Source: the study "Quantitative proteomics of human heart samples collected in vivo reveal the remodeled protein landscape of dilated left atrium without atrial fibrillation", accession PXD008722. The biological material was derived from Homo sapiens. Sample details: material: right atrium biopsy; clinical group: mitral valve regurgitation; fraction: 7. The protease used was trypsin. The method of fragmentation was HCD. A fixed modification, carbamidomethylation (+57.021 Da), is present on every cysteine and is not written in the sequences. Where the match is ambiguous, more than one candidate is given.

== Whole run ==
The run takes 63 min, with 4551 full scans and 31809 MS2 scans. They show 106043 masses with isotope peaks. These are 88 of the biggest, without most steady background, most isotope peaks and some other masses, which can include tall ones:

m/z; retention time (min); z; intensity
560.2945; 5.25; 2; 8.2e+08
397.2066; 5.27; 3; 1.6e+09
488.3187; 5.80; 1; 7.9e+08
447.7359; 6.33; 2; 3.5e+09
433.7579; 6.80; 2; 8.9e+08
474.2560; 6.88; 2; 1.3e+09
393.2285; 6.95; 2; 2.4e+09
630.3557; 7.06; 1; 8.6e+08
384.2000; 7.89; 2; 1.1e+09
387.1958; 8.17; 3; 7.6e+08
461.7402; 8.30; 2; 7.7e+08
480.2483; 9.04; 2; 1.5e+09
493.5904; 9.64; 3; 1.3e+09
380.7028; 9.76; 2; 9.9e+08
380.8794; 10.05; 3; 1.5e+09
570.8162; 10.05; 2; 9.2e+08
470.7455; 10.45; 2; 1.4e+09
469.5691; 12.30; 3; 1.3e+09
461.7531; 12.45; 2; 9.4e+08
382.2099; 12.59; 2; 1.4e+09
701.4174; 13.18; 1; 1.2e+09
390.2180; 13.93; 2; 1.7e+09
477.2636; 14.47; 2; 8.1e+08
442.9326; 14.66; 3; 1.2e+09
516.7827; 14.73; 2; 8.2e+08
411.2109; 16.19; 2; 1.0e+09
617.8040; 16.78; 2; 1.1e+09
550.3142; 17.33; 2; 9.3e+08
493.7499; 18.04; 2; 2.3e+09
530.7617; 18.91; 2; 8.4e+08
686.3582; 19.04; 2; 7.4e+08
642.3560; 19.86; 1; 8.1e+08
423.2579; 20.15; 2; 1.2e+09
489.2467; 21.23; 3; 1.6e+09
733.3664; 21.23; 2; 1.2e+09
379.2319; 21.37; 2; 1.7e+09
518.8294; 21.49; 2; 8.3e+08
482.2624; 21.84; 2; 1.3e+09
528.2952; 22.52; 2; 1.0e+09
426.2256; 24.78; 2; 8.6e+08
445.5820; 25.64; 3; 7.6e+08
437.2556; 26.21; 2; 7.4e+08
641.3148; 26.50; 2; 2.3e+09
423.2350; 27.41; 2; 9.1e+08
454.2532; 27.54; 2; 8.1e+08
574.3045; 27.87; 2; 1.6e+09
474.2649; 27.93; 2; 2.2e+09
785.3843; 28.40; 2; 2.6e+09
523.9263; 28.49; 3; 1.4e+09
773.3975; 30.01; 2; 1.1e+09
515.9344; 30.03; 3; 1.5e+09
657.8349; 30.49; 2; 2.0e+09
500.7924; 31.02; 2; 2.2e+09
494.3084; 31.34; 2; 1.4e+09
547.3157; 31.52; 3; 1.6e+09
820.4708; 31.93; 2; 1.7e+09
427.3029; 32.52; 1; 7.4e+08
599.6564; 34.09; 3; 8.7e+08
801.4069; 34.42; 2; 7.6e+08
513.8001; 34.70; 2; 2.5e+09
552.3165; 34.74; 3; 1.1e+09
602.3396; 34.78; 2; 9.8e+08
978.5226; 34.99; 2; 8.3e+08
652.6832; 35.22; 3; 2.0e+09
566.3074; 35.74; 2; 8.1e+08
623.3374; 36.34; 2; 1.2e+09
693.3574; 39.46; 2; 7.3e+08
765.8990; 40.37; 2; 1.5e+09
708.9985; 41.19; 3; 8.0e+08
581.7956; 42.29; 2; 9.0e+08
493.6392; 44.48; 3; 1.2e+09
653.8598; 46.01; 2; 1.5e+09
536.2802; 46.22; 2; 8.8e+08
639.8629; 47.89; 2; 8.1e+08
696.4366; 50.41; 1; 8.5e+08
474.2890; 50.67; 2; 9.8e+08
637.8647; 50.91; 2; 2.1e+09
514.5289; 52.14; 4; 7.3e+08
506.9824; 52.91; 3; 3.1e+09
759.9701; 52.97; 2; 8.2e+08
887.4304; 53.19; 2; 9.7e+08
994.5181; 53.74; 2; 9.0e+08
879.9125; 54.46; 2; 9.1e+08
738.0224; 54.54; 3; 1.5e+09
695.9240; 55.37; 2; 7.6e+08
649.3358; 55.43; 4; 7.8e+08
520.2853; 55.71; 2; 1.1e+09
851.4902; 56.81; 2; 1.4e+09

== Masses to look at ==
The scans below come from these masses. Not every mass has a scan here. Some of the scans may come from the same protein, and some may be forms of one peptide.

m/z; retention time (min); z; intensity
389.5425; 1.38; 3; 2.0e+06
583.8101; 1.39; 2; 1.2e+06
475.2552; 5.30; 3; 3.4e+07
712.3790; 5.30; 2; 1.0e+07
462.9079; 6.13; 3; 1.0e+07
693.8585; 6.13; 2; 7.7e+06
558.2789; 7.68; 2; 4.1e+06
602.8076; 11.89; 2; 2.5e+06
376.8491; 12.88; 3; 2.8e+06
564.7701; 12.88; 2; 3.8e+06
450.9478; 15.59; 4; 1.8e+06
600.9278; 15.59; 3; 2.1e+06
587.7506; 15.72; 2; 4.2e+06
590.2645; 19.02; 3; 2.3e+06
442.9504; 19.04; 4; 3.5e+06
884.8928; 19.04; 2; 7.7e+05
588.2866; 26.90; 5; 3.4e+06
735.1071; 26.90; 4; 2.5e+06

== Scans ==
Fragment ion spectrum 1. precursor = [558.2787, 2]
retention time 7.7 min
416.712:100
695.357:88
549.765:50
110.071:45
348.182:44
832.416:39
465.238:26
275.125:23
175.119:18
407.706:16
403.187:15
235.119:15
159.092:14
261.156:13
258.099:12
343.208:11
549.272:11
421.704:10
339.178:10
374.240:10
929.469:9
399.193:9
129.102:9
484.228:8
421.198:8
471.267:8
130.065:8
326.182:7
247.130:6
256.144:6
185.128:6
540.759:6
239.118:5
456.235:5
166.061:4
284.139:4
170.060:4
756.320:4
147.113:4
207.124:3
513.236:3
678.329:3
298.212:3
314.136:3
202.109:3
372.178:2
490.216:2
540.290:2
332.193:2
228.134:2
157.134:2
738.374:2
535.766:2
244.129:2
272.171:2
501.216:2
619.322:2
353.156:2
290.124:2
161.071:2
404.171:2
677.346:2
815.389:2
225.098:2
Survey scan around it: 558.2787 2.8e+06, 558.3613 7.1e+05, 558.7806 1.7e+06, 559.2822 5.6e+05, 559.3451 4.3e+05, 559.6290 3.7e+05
Match: WPHHSQPAR [99%]
Source protein: Sorbin and SH3 domain-containing protein 1 (SORBS1, Q9BX66)
Peak annotations:
175.12	y1
343.21	y3
471.27	y4
695.36	y6
348.18	y6(2+)
832.42	y7
416.71	y7(2+)
929.47	y8
465.24	y8(2+)
284.14	b2
421.20	b3
326.18	y3-NH3
540.29	y5-H2O
677.35	y6-H2O
678.33	y6-NH3
339.18	y6-H2O(2+)
815.39	y7-NH3
407.71	y7-H2O(2+)
456.24	y8-H2O(2+)
403.19	b3-H2O
756.32	b6-NH3
256.14	a2
549.27	precursor-H2O(2+)
549.77	precursor-NH3(2+)
207.12	PH-CO internal
225.10	HS internal
235.12	PH internal
247.13	HH-CO internal
275.13	HH internal
353.16	HSQ internal
372.18	PHH internal
490.22	HHSQ internal
110.07	imm. H
159.09	imm. W

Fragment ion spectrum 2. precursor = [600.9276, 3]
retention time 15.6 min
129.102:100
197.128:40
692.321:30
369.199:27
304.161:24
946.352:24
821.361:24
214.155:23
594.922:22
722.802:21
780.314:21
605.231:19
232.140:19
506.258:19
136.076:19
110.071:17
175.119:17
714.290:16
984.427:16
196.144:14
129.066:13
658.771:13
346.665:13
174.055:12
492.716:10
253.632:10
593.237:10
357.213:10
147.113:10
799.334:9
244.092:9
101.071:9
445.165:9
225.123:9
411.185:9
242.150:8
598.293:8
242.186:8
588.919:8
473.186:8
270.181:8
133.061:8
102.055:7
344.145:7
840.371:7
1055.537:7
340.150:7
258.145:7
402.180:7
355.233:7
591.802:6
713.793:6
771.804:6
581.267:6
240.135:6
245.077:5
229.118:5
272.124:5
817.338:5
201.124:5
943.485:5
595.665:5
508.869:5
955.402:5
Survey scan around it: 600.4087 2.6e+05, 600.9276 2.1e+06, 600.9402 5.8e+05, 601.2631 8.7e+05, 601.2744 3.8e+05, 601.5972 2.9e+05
Match: QIDQNW[Dioxidation]YEGEHHGR [90%]
Source protein: Sorbin and SH3 domain-containing protein 1 (SORBS1, Q9BX66)
Peak annotations:
175.12	y1
232.14	y2
369.20	y3
506.26	y4
253.63	y4(2+)
692.32	y6
346.67	y6(2+)
821.36	y7
411.19	y7(2+)
984.43	y8
492.72	y8(2+)
658.77	y10(2+)
722.80	y11(2+)
780.31	y12(2+)
242.15	b2
402.18	y7-H2O(2+)
593.24	y9-NH3(2+)
713.79	y11-H2O(2+)
714.29	y11-NH3(2+)
771.80	y12-NH3(2+)
225.12	b2-NH3
340.15	b3-NH3
581.27	b5-H2O
799.33	b6-H2O
101.07	a1
214.16	a2
594.92	precursor-H2O(3+)
201.12	ID-CO internal
229.12	ID internal
244.09	DQ internal
102.06	imm. E
110.07	imm. H
136.08	imm. Y

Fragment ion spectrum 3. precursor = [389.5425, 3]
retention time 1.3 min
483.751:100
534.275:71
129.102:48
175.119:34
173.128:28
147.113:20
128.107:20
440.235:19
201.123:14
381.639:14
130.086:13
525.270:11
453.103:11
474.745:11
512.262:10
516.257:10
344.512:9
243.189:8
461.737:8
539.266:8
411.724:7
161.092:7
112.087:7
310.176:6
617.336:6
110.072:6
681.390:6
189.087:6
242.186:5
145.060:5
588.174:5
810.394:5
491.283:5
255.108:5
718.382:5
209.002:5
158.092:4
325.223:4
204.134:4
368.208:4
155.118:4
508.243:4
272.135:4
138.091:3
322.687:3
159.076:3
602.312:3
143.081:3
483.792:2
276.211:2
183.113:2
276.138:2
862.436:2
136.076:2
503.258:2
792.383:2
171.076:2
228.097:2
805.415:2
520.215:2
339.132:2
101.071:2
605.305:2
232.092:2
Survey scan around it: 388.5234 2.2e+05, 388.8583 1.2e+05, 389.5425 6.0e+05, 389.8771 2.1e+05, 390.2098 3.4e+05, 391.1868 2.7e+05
Match: VTSGSTTTTRR [99%]
Source protein: Fibrinogen alpha chain (FGA, P02671)
Peak annotations:
175.12	y1
368.21	y6(2+)
411.72	y7(2+)
440.24	y8(2+)
483.75	y9(2+)
534.28	y10(2+)
201.12	b2
158.09	y1-NH3
617.34	y5-NH3
718.38	y6-NH3
805.42	y7-NH3
862.44	y8-NH3
474.75	y9-H2O(2+)
525.27	y10-H2O(2+)
183.11	b2-H2O
173.13	a2
145.06	SG internal
161.09	TS-CO internal
171.08	TS-H2O internal
189.09	TS internal
232.09	SGS internal
112.09	imm. R-NH3

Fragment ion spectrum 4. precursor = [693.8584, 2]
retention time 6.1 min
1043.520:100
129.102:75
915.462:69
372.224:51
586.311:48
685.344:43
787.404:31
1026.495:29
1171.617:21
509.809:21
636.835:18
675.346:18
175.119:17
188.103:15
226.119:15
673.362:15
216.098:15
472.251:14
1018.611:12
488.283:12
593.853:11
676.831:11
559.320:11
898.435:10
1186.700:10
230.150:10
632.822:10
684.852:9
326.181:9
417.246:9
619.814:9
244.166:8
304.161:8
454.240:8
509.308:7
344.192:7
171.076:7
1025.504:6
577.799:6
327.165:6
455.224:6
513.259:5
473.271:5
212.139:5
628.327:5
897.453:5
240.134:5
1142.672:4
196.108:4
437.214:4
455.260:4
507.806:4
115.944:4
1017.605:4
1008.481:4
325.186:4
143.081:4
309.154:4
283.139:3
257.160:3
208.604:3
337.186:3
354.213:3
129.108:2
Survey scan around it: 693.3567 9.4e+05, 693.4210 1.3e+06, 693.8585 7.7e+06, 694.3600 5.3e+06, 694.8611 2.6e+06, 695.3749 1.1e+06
Match: NTKQQNNAALER [99%]
Source protein: Chloride intracellular channel protein 5 (CLIC5, Q9NZA1)
Peak annotations:
175.12	y1
304.16	y2
417.25	y3
488.28	y4
559.32	y5
673.36	y6
337.19	y6(2+)
787.40	y7
915.46	y8
1043.52	y9
1171.62	y10
586.31	y10(2+)
636.84	y11(2+)
216.10	b2
344.19	b3
472.25	b4
897.45	y8-H2O
898.44	y8-NH3
1025.50	y9-H2O
1026.50	y9-NH3
513.26	y9-H2O(2+)
577.80	y10-NH3(2+)
628.33	y11-NH3(2+)
326.18	b3-H2O
327.17	b3-NH3
454.24	b4-H2O
455.22	b4-NH3
188.10	a2
684.85	precursor-H2O(2+)
685.34	precursor-NH3(2+)
143.08	AA internal
212.14	TK-H2O internal
230.15	TK internal
257.16	KQ internal

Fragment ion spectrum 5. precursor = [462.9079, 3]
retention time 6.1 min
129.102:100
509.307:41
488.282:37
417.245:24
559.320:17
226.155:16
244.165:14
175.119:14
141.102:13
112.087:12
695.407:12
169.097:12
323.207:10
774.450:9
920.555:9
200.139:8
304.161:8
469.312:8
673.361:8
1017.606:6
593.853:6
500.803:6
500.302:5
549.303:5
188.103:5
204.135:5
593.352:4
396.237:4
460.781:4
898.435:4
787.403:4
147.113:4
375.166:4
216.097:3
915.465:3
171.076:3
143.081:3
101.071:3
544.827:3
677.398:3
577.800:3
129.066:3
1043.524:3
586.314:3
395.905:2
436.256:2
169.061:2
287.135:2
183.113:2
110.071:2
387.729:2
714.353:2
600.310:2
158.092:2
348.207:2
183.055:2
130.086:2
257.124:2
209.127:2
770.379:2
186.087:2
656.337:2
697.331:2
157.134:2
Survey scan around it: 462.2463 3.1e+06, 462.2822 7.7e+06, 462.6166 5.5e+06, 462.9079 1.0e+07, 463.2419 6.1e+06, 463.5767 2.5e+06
The same neutral mass as scan 4, at another charge and at about the same time. Shared peaks include that scan's y3, y4, y5, y6, y7, y8, y9 and y10(2+).
Match: NTKQQNNAALER [99%]
Source protein: Chloride intracellular channel protein 5 (CLIC5, Q9NZA1)
Peak annotations:
175.12	y1
304.16	y2
417.25	y3
209.13	y3(2+)
488.28	y4
559.32	y5
673.36	y6
787.40	y7
915.47	y8
1043.52	y9
586.31	y10(2+)
216.10	b2
600.31	b5
714.35	b6
158.09	y1-NH3
287.14	y2-NH3
656.34	y6-NH3
770.38	y7-NH3
898.44	y8-NH3
577.80	y10-NH3(2+)
697.33	b6-NH3
188.10	a2
257.12	NAA internal
101.07	imm. Q
112.09	imm. R-NH3

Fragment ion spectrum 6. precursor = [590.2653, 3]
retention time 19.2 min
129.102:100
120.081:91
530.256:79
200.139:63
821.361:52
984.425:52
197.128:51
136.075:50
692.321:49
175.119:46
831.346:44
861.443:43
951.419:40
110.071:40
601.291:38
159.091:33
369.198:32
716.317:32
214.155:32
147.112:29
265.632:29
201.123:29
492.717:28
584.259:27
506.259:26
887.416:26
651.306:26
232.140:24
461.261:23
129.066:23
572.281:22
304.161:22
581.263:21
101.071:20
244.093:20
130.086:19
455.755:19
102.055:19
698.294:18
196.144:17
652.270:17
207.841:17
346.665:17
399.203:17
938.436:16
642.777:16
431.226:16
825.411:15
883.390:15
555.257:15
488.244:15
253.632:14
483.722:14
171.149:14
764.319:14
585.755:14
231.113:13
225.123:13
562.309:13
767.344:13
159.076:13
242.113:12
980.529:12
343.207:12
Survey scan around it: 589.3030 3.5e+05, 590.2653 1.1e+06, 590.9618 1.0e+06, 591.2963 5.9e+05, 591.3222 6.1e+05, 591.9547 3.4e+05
Relative to scan 2, this peptide measures about 31.99 Da lighter. The peaks in common include that scan's y3, y4, y4(2+), y6, y6(2+), y7, y8 and y8(2+). Moved by the same mass, divided by the ion's charge: that scan's y10(2+) to 642.78, y12(2+) to 764.32.
Match: QIDQNWYEGEHHGR [99%]
Source protein: Sorbin and SH3 domain-containing protein 1 (SORBS1, Q9BX66)
Peak annotations:
175.12	y1
232.14	y2
369.20	y3
506.26	y4
253.63	y4(2+)
692.32	y6
346.67	y6(2+)
821.36	y7
984.43	y8
492.72	y8(2+)
585.76	y9(2+)
642.78	y10(2+)
764.32	y12(2+)
488.24	y4-H2O
698.29	y11-NH3(2+)
225.12	b2-NH3
581.26	b5-H2O
767.34	b6-H2O
101.07	a1
214.16	a2
584.26	precursor-H2O(3+)
102.06	imm. E
110.07	imm. H
136.08	imm. Y
159.09	imm. W

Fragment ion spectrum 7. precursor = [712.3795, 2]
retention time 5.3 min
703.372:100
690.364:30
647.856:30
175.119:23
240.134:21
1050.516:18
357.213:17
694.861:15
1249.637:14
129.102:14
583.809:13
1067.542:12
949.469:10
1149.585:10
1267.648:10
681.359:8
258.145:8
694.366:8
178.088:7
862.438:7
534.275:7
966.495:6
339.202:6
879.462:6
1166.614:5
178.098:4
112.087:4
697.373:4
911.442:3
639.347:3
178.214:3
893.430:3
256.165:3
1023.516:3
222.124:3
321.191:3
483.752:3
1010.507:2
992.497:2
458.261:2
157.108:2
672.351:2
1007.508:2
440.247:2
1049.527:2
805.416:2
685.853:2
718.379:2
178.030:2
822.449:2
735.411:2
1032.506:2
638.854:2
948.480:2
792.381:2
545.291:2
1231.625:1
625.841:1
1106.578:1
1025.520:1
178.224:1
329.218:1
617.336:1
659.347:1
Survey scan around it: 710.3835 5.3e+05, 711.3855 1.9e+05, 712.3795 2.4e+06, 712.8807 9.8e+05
Compared with scan 3, this peptide measures about 257.14 Da heavier. Recurring here: scan 3's y1, y9(2+) and y10(2+). Shifted by that mass: that scan's b2 to 458.26 (b4 here).
Match: EKVTSGSTTTTRR [99%]
Source protein: Fibrinogen alpha chain (FGA, P02671)
Peak annotations:
175.12	y1
735.41	y6
822.45	y7
879.46	y8
966.50	y9
483.75	y9(2+)
1067.54	y10
534.28	y10(2+)
1166.61	y11
583.81	y11(2+)
647.86	y12(2+)
258.15	b2
357.21	b3
458.26	b4
545.29	b5
992.50	b10
1249.64	b12
157.11	y1-H2O
617.34	y5-NH3
718.38	y6-NH3
805.42	y7-NH3
862.44	y8-NH3
948.48	y9-H2O
949.47	y9-NH3
1049.53	y10-H2O
1050.52	y10-NH3
1149.59	y11-NH3
638.85	y12-H2O(2+)
639.35	y12-NH3(2+)
240.13	b2-H2O
339.20	b3-H2O
440.25	b4-H2O
1231.63	b12-H2O
329.22	a3
703.37	precursor-H2O(2+)
112.09	imm. R-NH3

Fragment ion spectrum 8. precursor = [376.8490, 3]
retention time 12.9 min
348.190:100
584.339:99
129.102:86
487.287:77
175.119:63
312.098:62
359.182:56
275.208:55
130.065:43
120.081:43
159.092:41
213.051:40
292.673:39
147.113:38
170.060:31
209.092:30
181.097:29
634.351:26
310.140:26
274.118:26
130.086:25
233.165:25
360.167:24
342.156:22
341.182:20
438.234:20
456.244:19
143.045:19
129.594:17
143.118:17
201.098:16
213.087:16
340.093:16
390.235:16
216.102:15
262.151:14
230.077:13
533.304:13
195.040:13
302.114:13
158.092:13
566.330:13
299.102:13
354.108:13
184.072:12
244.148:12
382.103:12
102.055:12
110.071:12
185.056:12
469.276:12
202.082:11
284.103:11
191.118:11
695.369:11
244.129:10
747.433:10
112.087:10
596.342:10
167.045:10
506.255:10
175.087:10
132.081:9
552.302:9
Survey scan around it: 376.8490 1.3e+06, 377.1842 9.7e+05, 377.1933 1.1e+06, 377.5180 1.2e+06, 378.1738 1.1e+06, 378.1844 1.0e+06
Match: NDWEPPDKK [99%]
Source protein: Sorbin and SH3 domain-containing protein 1 (SORBS1, Q9BX66)
Peak annotations:
147.11	y1
275.21	y2
390.24	y3
487.29	y4
244.15	y4(2+)
584.34	y5
292.67	y5(2+)
230.08	b2
129.10	y1-H2O
130.09	y1-NH3
129.59	y2-NH3(2+)
469.28	y4-H2O
566.33	y5-H2O
695.37	y6-H2O
348.19	y6-H2O(2+)
213.05	b2-NH3
202.08	a2
310.14	PPD internal
341.18	PDK internal
438.23	PPDK internal
102.06	imm. E
159.09	imm. W

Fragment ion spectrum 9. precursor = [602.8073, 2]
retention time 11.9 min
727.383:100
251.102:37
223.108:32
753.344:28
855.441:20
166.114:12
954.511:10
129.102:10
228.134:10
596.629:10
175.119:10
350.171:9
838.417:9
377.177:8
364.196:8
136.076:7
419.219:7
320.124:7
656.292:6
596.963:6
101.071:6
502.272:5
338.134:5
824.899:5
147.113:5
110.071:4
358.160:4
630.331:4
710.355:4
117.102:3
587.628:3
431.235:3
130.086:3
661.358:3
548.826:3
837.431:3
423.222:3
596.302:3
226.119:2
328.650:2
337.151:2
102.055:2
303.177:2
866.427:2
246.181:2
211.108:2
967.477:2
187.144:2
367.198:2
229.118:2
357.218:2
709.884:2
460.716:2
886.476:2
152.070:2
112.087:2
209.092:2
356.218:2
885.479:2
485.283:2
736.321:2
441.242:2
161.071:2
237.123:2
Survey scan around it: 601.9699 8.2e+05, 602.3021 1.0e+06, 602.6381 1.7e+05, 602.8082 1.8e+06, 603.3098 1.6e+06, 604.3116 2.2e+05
Match: SYVQPQAQQR [99%]
Source protein: a variant or close relative of Sorbin and SH3 domain-containing protein 1 (SORBS1, Q9BX66)
Peak annotations:
175.12	y1
303.18	y2
431.24	y3
502.27	y4
630.33	y5
727.38	y6
364.20	y6(2+)
855.44	y7
954.51	y8
251.10	b2
350.17	b3
710.36	y6-NH3
838.42	y7-NH3
223.11	a2
226.12	QP internal
228.13	VQ internal
101.07	imm. Q
112.09	imm. R-NH3
136.08	imm. Y

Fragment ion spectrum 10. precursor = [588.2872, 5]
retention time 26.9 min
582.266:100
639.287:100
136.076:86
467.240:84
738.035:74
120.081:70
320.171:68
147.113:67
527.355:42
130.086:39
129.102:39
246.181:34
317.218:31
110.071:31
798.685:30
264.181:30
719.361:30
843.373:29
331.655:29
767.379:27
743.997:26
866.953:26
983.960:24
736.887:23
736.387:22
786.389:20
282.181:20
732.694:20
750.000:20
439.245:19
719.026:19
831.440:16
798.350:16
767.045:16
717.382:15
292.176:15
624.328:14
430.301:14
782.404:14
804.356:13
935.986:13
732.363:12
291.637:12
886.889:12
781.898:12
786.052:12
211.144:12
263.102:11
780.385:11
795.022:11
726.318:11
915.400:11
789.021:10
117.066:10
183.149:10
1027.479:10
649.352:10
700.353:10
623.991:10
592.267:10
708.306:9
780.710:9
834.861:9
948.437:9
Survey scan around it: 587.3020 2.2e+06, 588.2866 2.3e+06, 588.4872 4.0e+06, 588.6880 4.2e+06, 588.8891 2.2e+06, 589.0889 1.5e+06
Match: RYFDGSGGNNHAVEHYRETGYPLAVK [99%]
Source protein: Ubiquitin carboxyl-terminal hydrolase 5 (USP5, P45974)
Peak annotations:
147.11	y1
246.18	y2
317.22	y3
430.30	y4
527.36	y5
264.18	y5(2+)
717.38	y12(2+)
781.90	y13(2+)
831.44	y14(2+)
866.95	y15(2+)
623.99	y16(3+)
719.03	y19(3+)
738.04	y20(3+)
767.05	y21(3+)
786.05	y22(3+)
320.17	b2
467.24	b3
582.27	b4
291.64	b4(2+)
639.29	b5
726.32	b6
750.00	b20(3+)
804.36	b21(3+)
129.10	y1-H2O
130.09	y1-NH3
708.31	b6-H2O
292.18	a2
439.25	a3
183.15	PL-CO internal
211.14	PL internal
263.10	FD internal
282.18	PLA internal
110.07	imm. H
120.08	imm. F
136.08	imm. Y
624.33	y16(3+)+i
719.36	y19(3+)+i
767.38	y21(3+)+i
782.40	y13(2+)+i
786.39	y22(3+)+i

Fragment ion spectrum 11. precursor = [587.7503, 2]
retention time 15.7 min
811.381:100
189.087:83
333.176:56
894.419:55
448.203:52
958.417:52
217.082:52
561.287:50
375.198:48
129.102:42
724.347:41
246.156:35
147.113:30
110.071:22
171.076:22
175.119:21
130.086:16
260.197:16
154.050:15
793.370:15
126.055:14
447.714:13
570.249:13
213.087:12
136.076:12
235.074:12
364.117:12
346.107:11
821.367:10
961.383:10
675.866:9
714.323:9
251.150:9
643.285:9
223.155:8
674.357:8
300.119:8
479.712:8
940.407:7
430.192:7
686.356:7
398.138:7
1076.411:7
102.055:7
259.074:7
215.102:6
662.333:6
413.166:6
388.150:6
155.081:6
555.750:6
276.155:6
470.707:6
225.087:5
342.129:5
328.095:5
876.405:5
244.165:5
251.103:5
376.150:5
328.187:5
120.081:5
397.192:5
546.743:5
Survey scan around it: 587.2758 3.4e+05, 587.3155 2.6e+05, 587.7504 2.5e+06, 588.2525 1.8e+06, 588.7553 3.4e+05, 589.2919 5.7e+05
Match: SEM[Oxidation]SYIDGEK [99%]
Source protein: Sorbin and SH3 domain-containing protein 1 (SORBS1, Q9BX66)
Peak annotations:
147.11	y1
276.16	y2
333.18	y3
448.20	y4
561.29	y5
724.35	y6
811.38	y7
958.42	y8
479.71	y8(2+)
217.08	b2
364.12	b3
129.10	y1-H2O
130.09	y1-NH3
430.19	y4-H2O
793.37	y7-H2O
397.19	y7-H2O(2+)
894.42	y8-CH4SO
940.41	y8-H2O
447.71	y8-CH4SO(2+)
470.71	y8-H2O(2+)
300.12	b3-CH4SO
346.11	b3-H2O
189.09	a2
555.75	precursor-CH4SO(2+)
235.07	M[Oxidation]S internal
251.10	SY internal
398.14	M[Oxidation]SY internal
102.06	imm. E
136.08	imm. Y

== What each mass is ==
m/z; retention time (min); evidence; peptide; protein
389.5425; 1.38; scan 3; VTSGSTTTTRR; FGA
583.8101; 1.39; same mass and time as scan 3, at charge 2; VTSGSTTTTRR; FGA
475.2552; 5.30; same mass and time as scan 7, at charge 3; EKVTSGSTTTTRR; FGA
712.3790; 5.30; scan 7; EKVTSGSTTTTRR; FGA
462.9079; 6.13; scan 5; NTKQQNNAALER; CLIC5
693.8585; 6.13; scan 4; NTKQQNNAALER; CLIC5
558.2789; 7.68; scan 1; WPHHSQPAR; SORBS1
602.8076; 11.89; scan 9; SYVQPQAQQR; a variant or close relative of SORBS1
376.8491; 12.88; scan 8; NDWEPPDKK; SORBS1
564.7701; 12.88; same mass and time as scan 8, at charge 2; NDWEPPDKK; SORBS1
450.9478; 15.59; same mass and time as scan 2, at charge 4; QIDQNW[Dioxidation]YEGEHHGR; SORBS1
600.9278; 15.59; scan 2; QIDQNW[Dioxidation]YEGEHHGR; SORBS1
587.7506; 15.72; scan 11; SEM[Oxidation]SYIDGEK; SORBS1
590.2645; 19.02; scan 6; QIDQNWYEGEHHGR; SORBS1
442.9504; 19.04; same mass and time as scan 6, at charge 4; QIDQNWYEGEHHGR; SORBS1
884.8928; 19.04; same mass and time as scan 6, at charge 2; QIDQNWYEGEHHGR; SORBS1
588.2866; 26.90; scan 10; RYFDGSGGNNHAVEHYRETGYPLAVK; USP5
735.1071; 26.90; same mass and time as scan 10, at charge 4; RYFDGSGGNNHAVEHYRETGYPLAVK; USP5

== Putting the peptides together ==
- Scans 1, 2, 6, 8, 9 and 11: 5 peptides of Sorbin and SH3 domain-containing protein 1 (SORBS1, Q9BX66) or of its close relatives.
- Scans 3 and 7: 2 peptides of Fibrinogen alpha chain (FGA, P02671). These scans cover residues 447-459 of its 866 residues.